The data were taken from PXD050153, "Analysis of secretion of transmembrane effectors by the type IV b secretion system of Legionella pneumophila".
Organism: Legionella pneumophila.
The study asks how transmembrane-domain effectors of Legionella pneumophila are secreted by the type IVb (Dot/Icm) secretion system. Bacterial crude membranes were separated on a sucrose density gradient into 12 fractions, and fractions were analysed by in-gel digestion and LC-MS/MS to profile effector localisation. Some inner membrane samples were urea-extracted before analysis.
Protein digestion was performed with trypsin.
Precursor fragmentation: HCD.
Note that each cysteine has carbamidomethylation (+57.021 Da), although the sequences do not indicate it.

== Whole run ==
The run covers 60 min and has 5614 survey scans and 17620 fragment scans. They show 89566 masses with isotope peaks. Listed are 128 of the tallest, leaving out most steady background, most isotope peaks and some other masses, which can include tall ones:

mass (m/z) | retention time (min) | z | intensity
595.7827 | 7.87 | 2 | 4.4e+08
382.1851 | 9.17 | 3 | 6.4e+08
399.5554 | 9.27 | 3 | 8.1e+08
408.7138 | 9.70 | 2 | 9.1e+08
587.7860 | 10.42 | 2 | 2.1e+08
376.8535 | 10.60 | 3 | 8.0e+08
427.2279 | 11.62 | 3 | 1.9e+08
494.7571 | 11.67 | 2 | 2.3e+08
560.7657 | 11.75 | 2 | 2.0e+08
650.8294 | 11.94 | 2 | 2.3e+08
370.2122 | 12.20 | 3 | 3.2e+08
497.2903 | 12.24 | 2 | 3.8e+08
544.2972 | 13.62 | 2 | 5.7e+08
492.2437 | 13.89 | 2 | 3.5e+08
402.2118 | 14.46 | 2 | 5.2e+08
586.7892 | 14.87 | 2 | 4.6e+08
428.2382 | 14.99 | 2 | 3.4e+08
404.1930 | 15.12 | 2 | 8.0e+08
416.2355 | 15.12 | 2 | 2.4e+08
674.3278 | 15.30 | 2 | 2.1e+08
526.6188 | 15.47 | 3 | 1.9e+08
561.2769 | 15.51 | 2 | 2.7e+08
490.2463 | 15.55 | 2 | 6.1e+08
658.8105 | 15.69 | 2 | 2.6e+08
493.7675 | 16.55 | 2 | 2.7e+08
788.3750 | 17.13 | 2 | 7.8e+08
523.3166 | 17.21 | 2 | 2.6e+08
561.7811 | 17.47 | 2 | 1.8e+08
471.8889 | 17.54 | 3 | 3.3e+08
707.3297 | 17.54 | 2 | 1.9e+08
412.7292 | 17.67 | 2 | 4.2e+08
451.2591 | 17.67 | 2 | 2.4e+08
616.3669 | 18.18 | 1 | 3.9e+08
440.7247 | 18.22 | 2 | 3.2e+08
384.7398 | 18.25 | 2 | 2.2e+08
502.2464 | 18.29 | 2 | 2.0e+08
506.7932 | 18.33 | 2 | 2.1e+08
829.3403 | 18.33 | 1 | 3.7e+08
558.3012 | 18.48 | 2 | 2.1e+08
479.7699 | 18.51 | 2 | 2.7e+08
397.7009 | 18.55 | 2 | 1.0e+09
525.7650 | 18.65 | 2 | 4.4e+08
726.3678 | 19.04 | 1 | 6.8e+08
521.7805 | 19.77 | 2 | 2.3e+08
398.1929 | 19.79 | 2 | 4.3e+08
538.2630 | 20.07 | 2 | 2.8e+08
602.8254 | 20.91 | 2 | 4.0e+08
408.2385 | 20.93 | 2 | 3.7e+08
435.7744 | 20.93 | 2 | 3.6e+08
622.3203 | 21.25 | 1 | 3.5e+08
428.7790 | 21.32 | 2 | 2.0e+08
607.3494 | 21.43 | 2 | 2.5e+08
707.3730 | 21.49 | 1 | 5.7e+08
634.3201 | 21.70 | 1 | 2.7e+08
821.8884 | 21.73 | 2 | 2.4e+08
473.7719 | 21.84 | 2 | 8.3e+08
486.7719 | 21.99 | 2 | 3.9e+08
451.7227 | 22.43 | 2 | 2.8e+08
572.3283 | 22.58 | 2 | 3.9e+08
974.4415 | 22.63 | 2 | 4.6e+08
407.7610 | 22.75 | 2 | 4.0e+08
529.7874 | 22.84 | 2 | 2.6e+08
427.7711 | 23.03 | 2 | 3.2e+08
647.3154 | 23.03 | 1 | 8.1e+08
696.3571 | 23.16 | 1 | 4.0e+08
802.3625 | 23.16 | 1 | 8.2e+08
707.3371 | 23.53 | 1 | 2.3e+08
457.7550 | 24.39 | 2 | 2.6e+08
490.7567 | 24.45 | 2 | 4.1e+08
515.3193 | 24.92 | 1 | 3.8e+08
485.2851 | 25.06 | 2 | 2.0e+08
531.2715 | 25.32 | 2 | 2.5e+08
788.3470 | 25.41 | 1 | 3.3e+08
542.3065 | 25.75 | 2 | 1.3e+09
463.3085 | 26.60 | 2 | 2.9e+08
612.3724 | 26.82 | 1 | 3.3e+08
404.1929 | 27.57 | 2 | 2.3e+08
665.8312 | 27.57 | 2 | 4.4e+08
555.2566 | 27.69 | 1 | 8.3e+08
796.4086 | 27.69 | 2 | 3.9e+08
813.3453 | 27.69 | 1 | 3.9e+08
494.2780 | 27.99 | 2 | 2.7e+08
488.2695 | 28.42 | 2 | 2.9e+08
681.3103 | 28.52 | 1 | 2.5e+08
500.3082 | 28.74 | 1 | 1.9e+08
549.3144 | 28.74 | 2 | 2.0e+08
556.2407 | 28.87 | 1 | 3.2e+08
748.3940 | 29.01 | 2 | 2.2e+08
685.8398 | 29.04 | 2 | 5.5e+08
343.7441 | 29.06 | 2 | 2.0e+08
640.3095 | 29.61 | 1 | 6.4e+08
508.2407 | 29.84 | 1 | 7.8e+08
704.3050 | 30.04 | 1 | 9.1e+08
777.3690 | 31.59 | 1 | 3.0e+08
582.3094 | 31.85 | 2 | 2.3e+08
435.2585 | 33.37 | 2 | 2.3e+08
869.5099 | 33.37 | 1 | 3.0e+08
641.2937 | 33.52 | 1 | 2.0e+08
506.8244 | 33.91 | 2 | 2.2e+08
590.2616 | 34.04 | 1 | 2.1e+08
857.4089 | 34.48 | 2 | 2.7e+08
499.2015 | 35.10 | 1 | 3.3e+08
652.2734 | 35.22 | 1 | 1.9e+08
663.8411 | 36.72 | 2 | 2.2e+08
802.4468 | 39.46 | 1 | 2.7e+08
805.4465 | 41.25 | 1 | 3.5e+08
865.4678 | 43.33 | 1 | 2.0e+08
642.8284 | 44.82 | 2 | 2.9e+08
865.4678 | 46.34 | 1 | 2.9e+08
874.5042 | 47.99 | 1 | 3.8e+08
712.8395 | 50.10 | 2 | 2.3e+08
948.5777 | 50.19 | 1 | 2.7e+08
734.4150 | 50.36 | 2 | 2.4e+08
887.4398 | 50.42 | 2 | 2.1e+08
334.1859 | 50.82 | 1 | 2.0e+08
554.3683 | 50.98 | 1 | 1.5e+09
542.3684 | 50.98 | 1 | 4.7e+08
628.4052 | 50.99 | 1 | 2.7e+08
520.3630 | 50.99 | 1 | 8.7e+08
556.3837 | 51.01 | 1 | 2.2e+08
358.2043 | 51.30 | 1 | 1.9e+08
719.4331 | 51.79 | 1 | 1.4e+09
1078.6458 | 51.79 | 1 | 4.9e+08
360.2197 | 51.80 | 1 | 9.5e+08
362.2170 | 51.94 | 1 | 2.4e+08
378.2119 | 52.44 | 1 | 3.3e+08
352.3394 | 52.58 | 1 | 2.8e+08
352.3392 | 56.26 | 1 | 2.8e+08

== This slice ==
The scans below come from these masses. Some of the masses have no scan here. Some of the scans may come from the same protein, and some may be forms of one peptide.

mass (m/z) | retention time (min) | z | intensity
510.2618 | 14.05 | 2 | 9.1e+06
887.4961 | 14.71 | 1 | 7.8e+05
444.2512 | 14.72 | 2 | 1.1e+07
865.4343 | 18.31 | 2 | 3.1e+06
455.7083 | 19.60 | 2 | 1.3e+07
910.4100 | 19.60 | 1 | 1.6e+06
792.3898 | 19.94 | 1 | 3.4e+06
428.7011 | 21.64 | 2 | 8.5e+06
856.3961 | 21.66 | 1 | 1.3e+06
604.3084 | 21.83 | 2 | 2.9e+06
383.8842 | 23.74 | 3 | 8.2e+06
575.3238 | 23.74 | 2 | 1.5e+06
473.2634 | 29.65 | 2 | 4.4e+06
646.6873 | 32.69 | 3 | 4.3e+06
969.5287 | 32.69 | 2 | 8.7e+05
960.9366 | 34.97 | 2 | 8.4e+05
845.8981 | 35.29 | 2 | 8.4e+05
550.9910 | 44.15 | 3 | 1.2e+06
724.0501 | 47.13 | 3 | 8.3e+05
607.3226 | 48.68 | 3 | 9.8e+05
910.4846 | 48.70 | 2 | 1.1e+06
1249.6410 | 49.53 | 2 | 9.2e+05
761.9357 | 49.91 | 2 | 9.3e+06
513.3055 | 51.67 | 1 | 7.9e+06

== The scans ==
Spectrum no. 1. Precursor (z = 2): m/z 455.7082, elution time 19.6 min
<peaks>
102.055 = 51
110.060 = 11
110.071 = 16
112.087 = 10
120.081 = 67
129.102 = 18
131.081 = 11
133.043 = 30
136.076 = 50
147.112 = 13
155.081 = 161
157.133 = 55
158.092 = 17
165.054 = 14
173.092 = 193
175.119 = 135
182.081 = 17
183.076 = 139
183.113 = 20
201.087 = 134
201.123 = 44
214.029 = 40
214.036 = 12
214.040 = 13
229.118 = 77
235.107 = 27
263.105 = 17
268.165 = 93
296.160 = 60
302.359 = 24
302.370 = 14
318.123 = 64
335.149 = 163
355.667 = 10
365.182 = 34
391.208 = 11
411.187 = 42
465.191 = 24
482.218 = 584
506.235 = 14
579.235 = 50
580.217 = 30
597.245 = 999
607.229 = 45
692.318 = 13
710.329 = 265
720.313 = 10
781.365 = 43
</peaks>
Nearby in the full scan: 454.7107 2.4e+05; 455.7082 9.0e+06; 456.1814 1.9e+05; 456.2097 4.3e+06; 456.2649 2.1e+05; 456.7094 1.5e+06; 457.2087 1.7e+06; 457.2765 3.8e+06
Peptide candidates:
- EAIDFCR | 0.99
Fragment ions: y4 597.245 | y3 482.218 | y5 710.329 | a2 173.092 | y2 335.149 | b2-18 183.076 | y1 175.119 | b2 201.087 | int ID 229.118 | imm(F) 120.081 | y2-17 318.123 | b3-18 296.160 | a1 102.055 | y4-18 579.235 | int ID-28 201.123 | y6 781.365 | b4-18 411.187 | imm(C(cam)) 133.043 | y4-17 580.217 | y3-17 465.191 | y1-17 158.092 | y5-18 692.318 | imm(R-17) 112.087 | y5^2+ 355.667

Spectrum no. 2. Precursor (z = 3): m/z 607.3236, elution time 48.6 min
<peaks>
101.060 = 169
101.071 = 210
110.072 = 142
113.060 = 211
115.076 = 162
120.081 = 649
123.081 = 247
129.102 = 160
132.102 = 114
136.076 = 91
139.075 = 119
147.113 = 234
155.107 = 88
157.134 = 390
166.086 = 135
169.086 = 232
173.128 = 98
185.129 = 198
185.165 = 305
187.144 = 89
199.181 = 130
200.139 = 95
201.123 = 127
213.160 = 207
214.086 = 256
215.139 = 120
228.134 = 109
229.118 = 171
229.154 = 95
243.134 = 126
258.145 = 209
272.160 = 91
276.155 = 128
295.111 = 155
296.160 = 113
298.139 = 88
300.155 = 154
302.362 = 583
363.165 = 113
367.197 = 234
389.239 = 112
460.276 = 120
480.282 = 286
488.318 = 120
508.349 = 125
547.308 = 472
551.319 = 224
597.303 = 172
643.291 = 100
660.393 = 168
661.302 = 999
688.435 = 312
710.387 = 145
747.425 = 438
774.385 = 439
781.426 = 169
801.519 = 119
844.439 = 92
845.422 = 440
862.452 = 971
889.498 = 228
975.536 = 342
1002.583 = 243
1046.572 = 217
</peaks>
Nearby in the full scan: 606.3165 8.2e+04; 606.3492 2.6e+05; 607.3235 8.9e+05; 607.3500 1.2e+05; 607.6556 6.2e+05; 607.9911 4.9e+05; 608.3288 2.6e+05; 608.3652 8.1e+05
Peptide candidates:
- FM(ox)PPTAIAIDSISALEK | 0.99
Fragment ions: b6 661.302 | y8 862.452 | imm(F) 120.081 | y5 547.308 | b8 845.422 | b7 774.385 | y7 747.425 | int AI-28 157.134 | y9 975.536 | int PPTAI 480.282 | y1 147.113 | int PPTA 367.197 | int PPTAIA 551.319 | y10 1046.572 | y2-18 258.145 | int AI 185.129 | b6-64 597.303 | int ID 229.118 | b8-64 781.426 | y6 660.393 | y1-18 129.102 | b2 295.111 | int AID 300.155 | b7-64 710.387 | y2 276.155 | int SI 201.123 | int LE 243.134 | int LE-28 215.139 | y4 460.276 | int PPT 296.160 | y3 389.239 | b6-18 643.291 | int SI-28 173.128 | y8-18 844.439 | int ISA 272.160

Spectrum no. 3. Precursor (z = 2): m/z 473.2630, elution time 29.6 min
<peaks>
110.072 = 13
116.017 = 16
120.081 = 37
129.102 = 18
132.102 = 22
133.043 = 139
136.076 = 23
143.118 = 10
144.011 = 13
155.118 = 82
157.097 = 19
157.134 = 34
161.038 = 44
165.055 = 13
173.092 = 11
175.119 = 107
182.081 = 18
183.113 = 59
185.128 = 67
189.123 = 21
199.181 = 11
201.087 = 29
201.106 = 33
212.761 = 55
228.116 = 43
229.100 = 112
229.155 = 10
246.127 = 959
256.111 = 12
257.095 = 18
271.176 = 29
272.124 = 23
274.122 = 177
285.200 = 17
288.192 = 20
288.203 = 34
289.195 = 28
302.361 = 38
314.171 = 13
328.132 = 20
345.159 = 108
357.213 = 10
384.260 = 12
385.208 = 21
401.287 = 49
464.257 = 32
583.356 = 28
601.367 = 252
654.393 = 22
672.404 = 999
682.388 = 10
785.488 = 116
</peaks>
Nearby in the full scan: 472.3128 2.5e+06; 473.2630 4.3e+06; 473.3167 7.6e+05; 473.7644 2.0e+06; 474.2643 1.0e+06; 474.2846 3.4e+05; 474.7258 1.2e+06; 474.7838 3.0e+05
Peptide candidates:
- CLAEALLR | 0.99
Fragment ions: y6 672.404 | a2 246.127 | y5 601.367 | b2 274.122 | a1 133.043 | y7 785.488 | b3 345.159 | y1 175.119 | int LA 185.128 | y3 401.287 | int LA-28 157.134 | y2 288.203 | precursor-18^2+ 464.257 | y2-17 271.176 | int AE 201.087 | y5-18 583.356 | int AEA 272.124 | y6-18 654.393 | int LAEA 385.208 | int LAE 314.171 | b2-18 256.111 | y3-17 384.260 | int AE-28 173.092

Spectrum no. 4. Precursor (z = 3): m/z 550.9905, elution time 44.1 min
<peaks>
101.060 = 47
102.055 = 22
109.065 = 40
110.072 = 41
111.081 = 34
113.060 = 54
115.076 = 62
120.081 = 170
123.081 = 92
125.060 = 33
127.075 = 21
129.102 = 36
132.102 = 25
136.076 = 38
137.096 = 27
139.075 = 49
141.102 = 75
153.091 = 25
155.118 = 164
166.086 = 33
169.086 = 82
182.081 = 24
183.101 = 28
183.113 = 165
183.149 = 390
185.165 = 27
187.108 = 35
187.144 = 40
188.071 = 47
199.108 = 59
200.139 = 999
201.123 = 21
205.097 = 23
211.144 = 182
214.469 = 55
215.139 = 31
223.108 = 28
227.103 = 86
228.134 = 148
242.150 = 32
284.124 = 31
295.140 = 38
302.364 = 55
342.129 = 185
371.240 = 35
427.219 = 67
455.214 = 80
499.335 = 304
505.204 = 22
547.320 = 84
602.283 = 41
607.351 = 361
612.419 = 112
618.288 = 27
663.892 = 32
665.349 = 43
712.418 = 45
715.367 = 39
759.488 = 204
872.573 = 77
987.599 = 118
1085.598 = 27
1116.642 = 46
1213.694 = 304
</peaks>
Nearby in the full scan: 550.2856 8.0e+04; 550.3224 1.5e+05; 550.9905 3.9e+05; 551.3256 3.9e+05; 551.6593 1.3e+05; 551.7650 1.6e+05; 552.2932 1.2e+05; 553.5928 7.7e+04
Peptide candidates:
- NIPLPEDIFLPVRK | 0.99
Fragment ions: a2 200.139 | int IP-28 183.149 | y10^2+ 607.351 | y4 499.335 | y10 1213.694 | y6 759.488 | int PED 342.129 | int IP 211.144 | imm(F) 120.081 | b2 228.134 | y8 987.599 | y5 612.419 | int PE 227.103 | int LPED 455.214 | y7 872.573 | int PE-28 199.108 | y9 1116.642 | y12^2+ 712.418 | int PLPEDI 665.349 | int PEDIF 602.283 | int PEDIFL 715.367 | y1-18 129.102 | y11^2+ 663.892 | imm(E) 102.055

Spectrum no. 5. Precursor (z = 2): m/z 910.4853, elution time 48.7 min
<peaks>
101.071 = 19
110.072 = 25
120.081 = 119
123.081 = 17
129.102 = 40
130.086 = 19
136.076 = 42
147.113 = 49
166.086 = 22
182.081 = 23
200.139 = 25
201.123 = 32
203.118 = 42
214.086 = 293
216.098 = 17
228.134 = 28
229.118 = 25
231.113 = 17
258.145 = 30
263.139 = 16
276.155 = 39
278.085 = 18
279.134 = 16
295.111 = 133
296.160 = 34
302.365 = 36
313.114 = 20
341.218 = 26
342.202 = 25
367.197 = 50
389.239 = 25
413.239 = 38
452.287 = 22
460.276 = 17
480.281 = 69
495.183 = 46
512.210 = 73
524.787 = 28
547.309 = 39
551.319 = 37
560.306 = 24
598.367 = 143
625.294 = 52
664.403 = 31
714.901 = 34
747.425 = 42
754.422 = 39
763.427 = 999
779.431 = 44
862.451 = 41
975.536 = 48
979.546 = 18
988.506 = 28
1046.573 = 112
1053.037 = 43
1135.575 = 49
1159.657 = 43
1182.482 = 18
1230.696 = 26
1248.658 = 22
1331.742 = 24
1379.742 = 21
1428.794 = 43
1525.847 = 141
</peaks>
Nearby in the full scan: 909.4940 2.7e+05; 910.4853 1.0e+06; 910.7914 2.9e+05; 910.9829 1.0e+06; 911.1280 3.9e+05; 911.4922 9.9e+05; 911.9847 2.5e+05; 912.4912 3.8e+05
The same neutral mass as scan 2, at another charge and at about the same time. The peaks in common include that scan's y2, y3, y4, y5, y7, y8, y9 and y10.
Peptide candidates:
- FM(ox)PPTAIAIDSISALEK | 0.90
Fragment ions: y15^2+ 763.427 | y15 1525.847 | b2 295.111 | imm(F) 120.081 | y10 1046.573 | int PPTAI 480.281 | int PPTA 367.197 | y1 147.113 | y9 975.536 | y11 1159.657 | y14 1428.794 | y7 747.425 | y8 862.451 | y1-18 129.102 | y15-18^2+ 754.422 | y2 276.155 | y5 547.309 | int IAID 413.239 | int PPTAIA 551.319 | y14^2+ 714.901 | int PPT 296.160 | int SI 201.123 | y2-18 258.145 | y12 1230.696 | y3 389.239 | int ID 229.118 | y13 1331.742 | y1-17 130.086 | b2-64 231.113 | y4 460.276

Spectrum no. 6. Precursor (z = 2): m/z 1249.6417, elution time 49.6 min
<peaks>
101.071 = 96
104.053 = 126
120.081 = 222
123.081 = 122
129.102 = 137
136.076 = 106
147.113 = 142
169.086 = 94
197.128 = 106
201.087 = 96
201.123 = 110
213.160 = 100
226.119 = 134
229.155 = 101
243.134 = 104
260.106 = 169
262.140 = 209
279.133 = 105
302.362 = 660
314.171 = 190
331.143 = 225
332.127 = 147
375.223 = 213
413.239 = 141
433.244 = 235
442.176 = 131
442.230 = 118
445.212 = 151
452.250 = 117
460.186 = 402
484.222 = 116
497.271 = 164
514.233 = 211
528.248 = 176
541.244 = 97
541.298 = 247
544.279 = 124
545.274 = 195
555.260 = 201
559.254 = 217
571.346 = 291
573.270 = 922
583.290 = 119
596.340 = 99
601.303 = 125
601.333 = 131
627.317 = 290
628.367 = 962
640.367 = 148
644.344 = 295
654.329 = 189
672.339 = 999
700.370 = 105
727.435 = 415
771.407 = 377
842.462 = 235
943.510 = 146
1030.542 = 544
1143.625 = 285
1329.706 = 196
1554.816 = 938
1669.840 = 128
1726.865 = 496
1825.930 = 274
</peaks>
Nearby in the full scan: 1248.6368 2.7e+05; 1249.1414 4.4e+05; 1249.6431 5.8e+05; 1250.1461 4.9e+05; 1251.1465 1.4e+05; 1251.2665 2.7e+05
Peptide candidates:
- GAMAELVVGDPQWLSTDVGPVIDK picked at isotope +1 | 0.99
Fragment ions: b7 672.339 | y6 628.367 | y14 1554.816 | b6 573.270 | y10 1030.542 | y16 1726.865 | y7 727.435 | b5 460.186 | b8 771.407 | a7 644.344 | y5 571.346 | y11 1143.625 | y17 1825.930 | y8 842.462 | b4 331.143 | y3 375.223 | y2 262.140 | b6-18 555.260 | y12 1329.706 | a6 545.274 | int AEL 314.171 | b7-18 654.329 | b3 260.106 | int MAEL 445.212 | int MAE 332.127 | y9 943.510 | y1 147.113 | int AELV 413.239 | y1-18 129.102 | int PQ 226.119 | b5-18 442.176 | y15 1669.840 | imm(M) 104.053 | int LS 201.123 | int PV 197.128 | int EL 243.134 | int LV 213.160 | int AE 201.087 | a2 101.071

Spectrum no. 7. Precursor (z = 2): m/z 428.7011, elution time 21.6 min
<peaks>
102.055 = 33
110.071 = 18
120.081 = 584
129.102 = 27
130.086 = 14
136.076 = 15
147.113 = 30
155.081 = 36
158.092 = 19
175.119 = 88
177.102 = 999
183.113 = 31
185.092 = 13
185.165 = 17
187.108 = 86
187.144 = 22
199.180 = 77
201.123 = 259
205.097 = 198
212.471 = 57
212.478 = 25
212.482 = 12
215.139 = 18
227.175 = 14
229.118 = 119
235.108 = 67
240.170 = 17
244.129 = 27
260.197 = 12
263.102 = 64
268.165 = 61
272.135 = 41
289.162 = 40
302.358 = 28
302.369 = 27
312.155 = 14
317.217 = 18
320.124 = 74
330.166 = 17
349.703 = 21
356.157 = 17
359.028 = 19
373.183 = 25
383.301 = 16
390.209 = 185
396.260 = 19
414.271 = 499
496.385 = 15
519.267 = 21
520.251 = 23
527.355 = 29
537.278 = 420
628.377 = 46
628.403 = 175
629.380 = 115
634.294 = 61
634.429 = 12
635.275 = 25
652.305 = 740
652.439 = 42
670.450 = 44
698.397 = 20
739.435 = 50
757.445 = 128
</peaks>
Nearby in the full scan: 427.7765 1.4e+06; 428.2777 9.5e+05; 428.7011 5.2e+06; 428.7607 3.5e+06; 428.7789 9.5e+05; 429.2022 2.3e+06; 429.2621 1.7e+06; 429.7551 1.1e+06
Peptide candidates:
- GFDFTNR | 0.98
Fragment ions: a2 177.102 | y5 652.305 | imm(F) 120.081 | y4 537.278 | b2 205.097 | y3 390.209 | y1 175.119 | b3 320.124 | int FD-28 235.108 | int FD 263.102 | y5-18 634.294 | y2-17 272.135 | y2 289.162 | y3-17 373.183 | y5-17 635.275 | y4-17 520.251 | y4-18 519.267 | y1-17 158.092
Probably co-isolated: VETIPGIK [z=2] - y1 147.113 | b2 229.118 | y2 260.197 | y3 317.217 | b3 330.166 | y4 414.271 | y5 527.355 | y6 628.403 | y7 757.445

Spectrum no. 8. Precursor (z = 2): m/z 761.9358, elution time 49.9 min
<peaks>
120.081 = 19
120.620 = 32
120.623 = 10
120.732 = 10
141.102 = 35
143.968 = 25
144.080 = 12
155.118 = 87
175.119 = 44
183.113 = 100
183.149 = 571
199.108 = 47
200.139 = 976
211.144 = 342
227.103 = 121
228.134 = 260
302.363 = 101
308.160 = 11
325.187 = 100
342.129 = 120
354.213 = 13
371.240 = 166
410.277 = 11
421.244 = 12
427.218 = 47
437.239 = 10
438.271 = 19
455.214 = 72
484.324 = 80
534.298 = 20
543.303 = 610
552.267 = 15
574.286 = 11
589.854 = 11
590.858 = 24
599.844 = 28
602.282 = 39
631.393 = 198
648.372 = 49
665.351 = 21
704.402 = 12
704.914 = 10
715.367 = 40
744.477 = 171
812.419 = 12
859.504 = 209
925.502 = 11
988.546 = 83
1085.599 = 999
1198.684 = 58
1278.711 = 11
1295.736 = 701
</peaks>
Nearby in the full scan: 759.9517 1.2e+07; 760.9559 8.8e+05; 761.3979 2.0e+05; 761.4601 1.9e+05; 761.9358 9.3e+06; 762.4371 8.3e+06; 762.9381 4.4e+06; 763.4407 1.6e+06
Against scan 4, this peptide measures about 128.09 Da lighter. Recurring here: scan 4's b2. Shifted by that mass: that scan's y4 to 371.240 (y3 here), y5 to 484.324 (y4 here), y6 to 631.393 (y5 here), y7 to 744.477 (y6 here), y8 to 859.504 (y7 here).
Peptide candidates:
- NIPLPEDIFLPVR | 0.99
Fragment ions: y9 1085.599 | a2 200.139 | y11 1295.736 | y9^2+ 543.303 | int IP-28 183.149 | int IP 211.144 | b2 228.134 | y7 859.504 | y5 631.393 | y6 744.477 | y3 371.240 | int PE 227.103 | int PED 342.129 | b3 325.187 | y8 988.546 | y4 484.324 | int LPED 455.214 | y10 1198.684 | y11^2+ 648.372 | int PE-28 199.108 | y1 175.119 | int PEDIFL 715.367 | int PEDIF 602.282 | y10^2+ 599.844 | int PLPEDI 665.351 | y9-18^2+ 534.298 | b4 438.271 | imm(F) 120.081 | int PLPED 552.267 | y3-17 354.213 | b4-17 421.244 | y11-17 1278.711 | a4 410.277 | b3-17 308.160 | y12^2+ 704.914 | int PLPE 437.239

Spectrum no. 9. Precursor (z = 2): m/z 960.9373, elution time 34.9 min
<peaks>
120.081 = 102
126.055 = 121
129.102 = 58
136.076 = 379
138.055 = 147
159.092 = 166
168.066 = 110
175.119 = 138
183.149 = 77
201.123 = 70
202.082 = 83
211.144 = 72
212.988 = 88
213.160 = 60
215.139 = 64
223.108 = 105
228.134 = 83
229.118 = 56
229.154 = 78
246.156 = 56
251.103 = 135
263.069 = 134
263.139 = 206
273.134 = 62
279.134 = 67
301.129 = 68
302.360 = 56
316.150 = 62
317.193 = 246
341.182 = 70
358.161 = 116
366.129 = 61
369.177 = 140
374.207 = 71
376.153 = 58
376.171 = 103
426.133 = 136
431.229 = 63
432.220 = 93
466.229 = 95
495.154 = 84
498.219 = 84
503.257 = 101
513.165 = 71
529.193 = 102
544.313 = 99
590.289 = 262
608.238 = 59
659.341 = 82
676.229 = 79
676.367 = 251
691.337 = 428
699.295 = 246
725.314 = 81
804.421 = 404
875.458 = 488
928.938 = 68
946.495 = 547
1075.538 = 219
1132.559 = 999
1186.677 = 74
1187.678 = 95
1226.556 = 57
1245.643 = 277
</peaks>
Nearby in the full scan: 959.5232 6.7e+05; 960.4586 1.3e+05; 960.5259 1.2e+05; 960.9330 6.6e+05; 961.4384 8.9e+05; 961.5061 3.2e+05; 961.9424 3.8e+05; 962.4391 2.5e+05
Peptide candidates:
- YSYDM(ox)LGEAALTSADAAR | 0.99
Fragment ions: y12 1132.559 | y10 946.495 | y9 875.458 | y7 691.337 | y8 804.421 | imm(Y) 136.076 | y13 1245.643 | y6 590.289 | y3 317.193 | y11 1075.538 | y1 175.119 | int YDM(ox) 426.133 | b2 251.103 | int DM(ox) 263.069 | a2 223.108 | b4 529.193 | y5 503.257 | y4 432.220 | b6-64 725.314 | b5 676.229 | int SYDM(ox) 513.165 | precursor-64^2+ 928.938 | int LT 215.139 | int SYD 366.129 | int DM(ox)L 376.153 | y2 246.156

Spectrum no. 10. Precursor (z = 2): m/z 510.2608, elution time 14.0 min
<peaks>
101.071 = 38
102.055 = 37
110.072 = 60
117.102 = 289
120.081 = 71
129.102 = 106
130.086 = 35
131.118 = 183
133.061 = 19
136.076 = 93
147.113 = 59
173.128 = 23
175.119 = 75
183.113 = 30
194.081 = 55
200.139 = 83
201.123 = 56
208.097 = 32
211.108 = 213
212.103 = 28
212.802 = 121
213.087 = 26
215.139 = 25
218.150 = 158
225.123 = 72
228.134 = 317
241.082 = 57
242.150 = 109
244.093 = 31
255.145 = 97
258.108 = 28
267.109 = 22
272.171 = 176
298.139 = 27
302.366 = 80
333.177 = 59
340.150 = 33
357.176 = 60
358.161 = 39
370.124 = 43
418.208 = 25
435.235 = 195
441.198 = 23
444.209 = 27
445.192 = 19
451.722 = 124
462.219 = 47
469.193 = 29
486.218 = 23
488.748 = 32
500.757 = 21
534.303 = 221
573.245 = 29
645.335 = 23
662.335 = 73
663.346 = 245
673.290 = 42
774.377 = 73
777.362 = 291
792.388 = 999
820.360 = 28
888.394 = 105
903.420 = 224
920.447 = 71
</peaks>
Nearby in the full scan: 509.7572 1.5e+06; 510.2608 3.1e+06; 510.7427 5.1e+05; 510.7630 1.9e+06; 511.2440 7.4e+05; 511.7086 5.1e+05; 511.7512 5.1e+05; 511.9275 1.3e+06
Peptide candidates:
- VQEEVYPR | 0.99
Fragment ions: y6 792.388 | b2 228.134 | y5 663.346 | y7-17 903.420 | y4 534.303 | b2-17 211.108 | y3 435.235 | y2 272.171 | y7-18^2+ 451.722 | y2-17 255.145 | imm(Y) 136.076 | a2 200.139 | y1 175.119 | y6-18 774.377 | y7 920.447 | b3 357.176 | int EEV 358.161 | imm(Q) 101.071 | imm(E) 102.055 | b3-17 340.150 | b4-17 469.193 | int QE 258.108 | y3-17 418.208 | y5-18 645.335 | b4 486.218

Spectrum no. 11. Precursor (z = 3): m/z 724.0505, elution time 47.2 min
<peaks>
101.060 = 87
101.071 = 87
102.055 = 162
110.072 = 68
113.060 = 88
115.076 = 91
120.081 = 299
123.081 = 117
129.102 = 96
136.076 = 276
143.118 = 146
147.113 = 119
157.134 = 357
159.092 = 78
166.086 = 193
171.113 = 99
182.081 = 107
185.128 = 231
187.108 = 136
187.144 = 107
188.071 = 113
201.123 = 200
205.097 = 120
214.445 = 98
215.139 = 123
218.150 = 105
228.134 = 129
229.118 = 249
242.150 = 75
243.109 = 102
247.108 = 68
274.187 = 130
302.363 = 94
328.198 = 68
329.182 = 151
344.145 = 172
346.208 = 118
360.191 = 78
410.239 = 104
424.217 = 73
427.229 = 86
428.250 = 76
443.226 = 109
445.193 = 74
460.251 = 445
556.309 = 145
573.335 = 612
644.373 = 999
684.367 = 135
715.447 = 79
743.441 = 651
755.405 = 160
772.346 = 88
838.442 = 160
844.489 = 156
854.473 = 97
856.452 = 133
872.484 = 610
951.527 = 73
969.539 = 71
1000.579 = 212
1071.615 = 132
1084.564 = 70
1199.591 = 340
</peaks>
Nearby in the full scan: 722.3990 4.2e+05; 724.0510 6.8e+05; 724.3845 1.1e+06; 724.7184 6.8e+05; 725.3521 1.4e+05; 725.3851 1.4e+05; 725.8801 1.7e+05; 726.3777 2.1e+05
Peptide candidates:
- AIGSVQQATLDDVEVALNQAK | 0.99
Fragment ions: y6 644.373 | y7 743.441 | y5 573.335 | y8 872.484 | y4 460.251 | a2 157.134 | b12 1199.591 | int LD 229.118 | b2 185.128 | y2-17 201.123 | int LDD 344.145 | imm(E) 102.055 | b8 755.405 | b9-18 838.442 | b4 329.182 | int IG-28 143.118 | b6 556.309 | int SV 187.108 | b7 684.367 | b9 856.452 | int VQ 228.134 | int TL 215.139 | y1 147.113 | y3 346.208 | y4-17 443.226 | int TL-28 187.144 | y2 218.150 | b5-18 410.239 | int NQ 243.109 | int IG 171.113 | y8-18 854.473 | y1-18 129.102 | imm(Q) 101.071 | int VQQA 427.229 | b5 428.250 | b3 242.150 | int TLDD 445.193 | b10-18 951.527 | b10 969.539 | b11 1084.564 | y3-18 328.198

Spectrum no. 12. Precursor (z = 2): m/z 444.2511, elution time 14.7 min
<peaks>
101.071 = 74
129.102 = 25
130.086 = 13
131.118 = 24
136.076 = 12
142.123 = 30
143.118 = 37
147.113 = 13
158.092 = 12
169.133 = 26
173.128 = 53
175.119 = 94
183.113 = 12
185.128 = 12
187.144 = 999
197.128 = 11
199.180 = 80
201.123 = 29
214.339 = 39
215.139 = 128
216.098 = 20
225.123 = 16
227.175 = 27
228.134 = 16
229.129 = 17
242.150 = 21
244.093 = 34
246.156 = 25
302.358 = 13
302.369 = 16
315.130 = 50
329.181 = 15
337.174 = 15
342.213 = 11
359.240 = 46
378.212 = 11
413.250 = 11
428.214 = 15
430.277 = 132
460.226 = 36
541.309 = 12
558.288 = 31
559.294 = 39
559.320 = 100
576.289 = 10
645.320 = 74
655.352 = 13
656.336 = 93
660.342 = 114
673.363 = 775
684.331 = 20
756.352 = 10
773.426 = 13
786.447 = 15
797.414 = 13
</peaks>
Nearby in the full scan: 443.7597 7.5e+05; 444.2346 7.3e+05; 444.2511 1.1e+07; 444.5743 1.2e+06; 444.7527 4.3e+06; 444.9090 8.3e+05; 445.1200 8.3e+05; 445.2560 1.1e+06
Peptide candidates:
- TINEALAR | 0.99
Fragment ions: a2 187.144 | y6 673.363 | y4 430.277 | b2 215.139 | y5 559.320 | y1 175.119 | y6-17 656.336 | int NEA 315.130 | y3 359.240 | int NE 244.093 | y2 246.156 | int NE-28 216.098 | y2-17 229.129 | int IN 228.134 | y7 786.447 | b3 329.181 | int INEA 428.214 | y6-18 655.352 | y1-17 158.092 | y5-18 541.309 | int AL 185.128 | b2-18 197.128 | y4-17 413.250 | y3-17 342.213

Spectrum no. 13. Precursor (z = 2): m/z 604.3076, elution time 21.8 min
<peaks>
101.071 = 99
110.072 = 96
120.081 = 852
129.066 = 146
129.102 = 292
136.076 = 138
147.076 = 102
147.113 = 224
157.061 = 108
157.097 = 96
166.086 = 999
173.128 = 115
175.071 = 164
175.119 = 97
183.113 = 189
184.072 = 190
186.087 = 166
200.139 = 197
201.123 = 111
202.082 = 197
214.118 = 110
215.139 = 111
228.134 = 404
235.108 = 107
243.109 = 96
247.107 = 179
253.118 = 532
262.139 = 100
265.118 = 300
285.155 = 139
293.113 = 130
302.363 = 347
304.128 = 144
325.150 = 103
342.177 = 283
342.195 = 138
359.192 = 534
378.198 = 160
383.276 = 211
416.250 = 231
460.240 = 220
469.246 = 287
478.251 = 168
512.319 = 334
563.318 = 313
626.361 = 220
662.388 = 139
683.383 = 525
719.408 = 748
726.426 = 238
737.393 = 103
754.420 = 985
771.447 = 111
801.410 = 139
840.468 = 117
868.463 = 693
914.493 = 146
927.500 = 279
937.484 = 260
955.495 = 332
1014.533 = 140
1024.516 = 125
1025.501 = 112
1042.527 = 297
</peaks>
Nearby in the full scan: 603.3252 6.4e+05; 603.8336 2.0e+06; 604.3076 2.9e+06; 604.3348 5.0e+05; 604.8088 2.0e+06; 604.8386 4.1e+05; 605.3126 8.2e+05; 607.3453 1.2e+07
Peptide candidates:
- RLLENGANSSF | 0.99
Fragment ions: y1 166.086 | b7 754.420 | imm(F) 120.081 | b8 868.463 | y2 253.118 | b6 683.383 | b4 512.319 | b9 955.495 | b10 1042.527 | b9-18^2+ 469.246 | a9 927.500 | b9-18 937.484 | a7 726.426 | b5 626.361 | b3 383.276 | int NS 202.082 | int NS-18 184.072 | b9^2+ 478.251 | int AN 186.087 | int SS 175.071 | int GA 129.066 | a10 1014.533 | b6^2+ 342.195 | b10-18 1024.516 | a8 840.468 | b10-17 1025.501 | int SS-18 157.061 | y2-18 235.108 | b7-17 737.393 | int SS-28 147.076 | int GA-28 101.071 | int NGA 243.109

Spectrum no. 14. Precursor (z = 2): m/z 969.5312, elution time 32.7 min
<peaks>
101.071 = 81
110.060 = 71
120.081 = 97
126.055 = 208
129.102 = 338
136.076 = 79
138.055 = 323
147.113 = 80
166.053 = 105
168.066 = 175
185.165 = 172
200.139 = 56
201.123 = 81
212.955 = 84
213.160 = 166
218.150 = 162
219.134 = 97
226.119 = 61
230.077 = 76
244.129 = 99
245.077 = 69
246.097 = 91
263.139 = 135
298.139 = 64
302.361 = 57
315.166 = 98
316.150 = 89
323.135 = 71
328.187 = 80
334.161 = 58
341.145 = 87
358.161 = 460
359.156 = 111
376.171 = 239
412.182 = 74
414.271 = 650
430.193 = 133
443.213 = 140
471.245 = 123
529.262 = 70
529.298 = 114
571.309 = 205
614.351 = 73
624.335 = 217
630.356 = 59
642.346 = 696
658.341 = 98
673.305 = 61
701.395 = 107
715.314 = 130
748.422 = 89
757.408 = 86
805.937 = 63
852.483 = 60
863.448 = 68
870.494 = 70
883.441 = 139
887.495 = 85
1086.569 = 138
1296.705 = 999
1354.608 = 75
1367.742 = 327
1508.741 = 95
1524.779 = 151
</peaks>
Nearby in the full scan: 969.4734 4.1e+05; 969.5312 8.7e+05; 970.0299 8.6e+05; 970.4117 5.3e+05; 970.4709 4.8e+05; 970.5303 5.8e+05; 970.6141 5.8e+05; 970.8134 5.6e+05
Peptide candidates:
- IVDDKAPISELVEDPVAK | 0.90
Fragment ions: y12 1296.705 | b6 642.346 | y4 414.271 | y1-18 129.102 | y13 1367.742 | b6-18 624.335 | b5 571.309 | a2 185.165 | b2 213.160 | y2 218.150 | b14 1524.779 | b4 443.213 | y10 1086.569 | int DDKA 430.193 | int ELVE 471.245 | y5 529.298 | int DDK 359.156 | int DK 244.129 | int DKA 315.166 | y6 658.341 | y14^2+ 748.422 | y7 757.408 | y2-17 201.123 | b3 328.187 | y1 147.113 | a6 614.351 | y8 870.494 | int ED 245.077 | y16^2+ 863.448 | y15^2+ 805.937 | b8 852.483 | y2-18 200.139

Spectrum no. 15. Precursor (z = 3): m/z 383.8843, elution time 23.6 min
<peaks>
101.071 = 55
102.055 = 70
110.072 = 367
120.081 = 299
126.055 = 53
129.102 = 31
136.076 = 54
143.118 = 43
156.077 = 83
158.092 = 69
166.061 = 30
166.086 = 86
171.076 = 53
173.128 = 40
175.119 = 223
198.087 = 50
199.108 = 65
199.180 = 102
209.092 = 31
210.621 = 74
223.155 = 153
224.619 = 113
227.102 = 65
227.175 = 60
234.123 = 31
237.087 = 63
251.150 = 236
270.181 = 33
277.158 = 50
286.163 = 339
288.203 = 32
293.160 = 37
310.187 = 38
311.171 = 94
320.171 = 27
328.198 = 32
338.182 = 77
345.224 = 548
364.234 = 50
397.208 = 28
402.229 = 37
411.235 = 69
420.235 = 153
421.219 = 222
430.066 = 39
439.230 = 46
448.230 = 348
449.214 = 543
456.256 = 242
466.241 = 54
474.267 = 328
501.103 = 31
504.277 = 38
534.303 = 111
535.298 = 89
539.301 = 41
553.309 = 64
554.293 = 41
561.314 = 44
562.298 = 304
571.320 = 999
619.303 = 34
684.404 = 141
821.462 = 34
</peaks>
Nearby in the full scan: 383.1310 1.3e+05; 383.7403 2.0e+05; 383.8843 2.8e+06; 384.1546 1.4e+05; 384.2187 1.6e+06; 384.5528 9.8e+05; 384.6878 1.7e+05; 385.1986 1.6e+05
Peptide candidates:
- QSIHLPEGLR | 0.99
Fragment ions: y5 571.320 | y3 345.224 | b4-17 449.214 | imm(H) 110.072 | b4-18 448.230 | y5^2+ 286.163 | y4 474.267 | b5-17 562.298 | y4-18 456.256 | int IH 251.150 | y1 175.119 | int IH-28 223.155 | y6 684.404 | b4-18^2+ 224.619 | b3-18 311.171 | int SIH 338.182 | imm(E) 102.055 | y1-17 158.092 | y7^2+ 411.235 | int PE-28 199.108 | int PE 227.102 | y5-18 553.309 | a1 101.071 | b4 466.241 | y5-18^2+ 277.158 | b2-18 198.087 | int IHL 364.234 | b5-18 561.314 | y5-17 554.293 | y7-18^2+ 402.229 | y7 821.462 | y3-17 328.198 | y2 288.203 | int PE-18 209.092 | int LPEG 397.208 | int SIH-18 320.171

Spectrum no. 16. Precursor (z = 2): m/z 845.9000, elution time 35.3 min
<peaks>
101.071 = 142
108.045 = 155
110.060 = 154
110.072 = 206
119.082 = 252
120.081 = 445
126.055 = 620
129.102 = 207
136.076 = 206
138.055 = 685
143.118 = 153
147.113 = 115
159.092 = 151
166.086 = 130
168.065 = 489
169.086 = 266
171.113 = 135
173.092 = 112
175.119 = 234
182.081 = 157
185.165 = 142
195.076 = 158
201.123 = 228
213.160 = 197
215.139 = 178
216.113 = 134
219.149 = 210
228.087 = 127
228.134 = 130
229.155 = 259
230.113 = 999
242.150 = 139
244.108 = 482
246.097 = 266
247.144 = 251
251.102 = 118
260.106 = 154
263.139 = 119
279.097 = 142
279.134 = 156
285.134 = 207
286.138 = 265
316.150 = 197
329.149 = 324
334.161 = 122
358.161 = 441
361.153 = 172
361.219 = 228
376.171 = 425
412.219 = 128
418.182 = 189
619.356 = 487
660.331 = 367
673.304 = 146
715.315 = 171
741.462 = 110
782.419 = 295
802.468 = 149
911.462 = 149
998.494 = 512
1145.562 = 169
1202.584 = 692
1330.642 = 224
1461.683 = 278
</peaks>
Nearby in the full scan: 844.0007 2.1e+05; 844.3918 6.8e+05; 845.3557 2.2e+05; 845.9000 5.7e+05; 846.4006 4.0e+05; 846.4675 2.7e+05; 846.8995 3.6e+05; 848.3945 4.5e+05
Peptide candidates:
- TQMQGFSEYPVFTR | 0.99
Fragment ions: b2 230.113 | y10 1202.584 | y8 998.494 | y5 619.356 | imm(F) 120.081 | y6 782.419 | y12 1461.683 | y1 175.119 | y11 1330.642 | imm(Y) 136.076 | b3 361.153 | y9 1145.562 | y7 911.462 | imm(Q) 101.071

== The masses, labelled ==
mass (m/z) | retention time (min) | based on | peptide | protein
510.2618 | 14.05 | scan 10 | VQEEVYPR | putA
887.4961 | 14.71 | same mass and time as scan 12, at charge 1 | TINEALAR | putA
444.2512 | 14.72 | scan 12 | TINEALAR | putA
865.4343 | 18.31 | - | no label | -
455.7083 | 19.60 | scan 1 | EAIDFCR | putA
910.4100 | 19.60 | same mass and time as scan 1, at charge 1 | EAIDFCR | putA
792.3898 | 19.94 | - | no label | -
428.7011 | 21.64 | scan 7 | GFDFTNR | putA
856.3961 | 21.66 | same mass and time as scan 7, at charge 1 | GFDFTNR | putA
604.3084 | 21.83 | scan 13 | RLLENGANSSF | putA
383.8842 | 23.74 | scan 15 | QSIHLPEGLR | putA
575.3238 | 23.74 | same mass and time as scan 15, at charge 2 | QSIHLPEGLR | putA
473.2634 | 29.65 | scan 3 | CLAEALLR | putA
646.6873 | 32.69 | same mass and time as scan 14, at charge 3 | IVDDKAPISELVEDPVAK | putA
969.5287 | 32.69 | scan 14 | IVDDKAPISELVEDPVAK | putA
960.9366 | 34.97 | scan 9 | YSYDM(ox)LGEAALTSADAAR | putA
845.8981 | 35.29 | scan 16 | TQMQGFSEYPVFTR | putA
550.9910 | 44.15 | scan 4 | NIPLPEDIFLPVRK | putA
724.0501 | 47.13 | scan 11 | AIGSVQQATLDDVEVALNQAK | putA
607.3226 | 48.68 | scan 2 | FM(ox)PPTAIAIDSISALEK | putA
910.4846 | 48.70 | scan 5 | FM(ox)PPTAIAIDSISALEK | putA
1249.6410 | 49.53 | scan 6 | GAMAELVVGDPQWLSTDVGPVIDK picked at isotope +1 | putA
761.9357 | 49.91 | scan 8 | NIPLPEDIFLPVR | putA
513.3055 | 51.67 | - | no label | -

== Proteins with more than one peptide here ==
- Scans 1, 2, 3, 4, 5, 6, 7, 8, 9, 10, 11, 12, 13, 14, 15 and 16: 15 peptides of Bifunctional protein PutA (putA, Q5ZUU6). These scans cover residues 9-18, 90-97, 188-195, 206-223, 370-383, 475-485, 489-506, 517-530, 534-540, 586-606, 659-665, 849-856, 863-886 and 920-936 of its 1054 residues.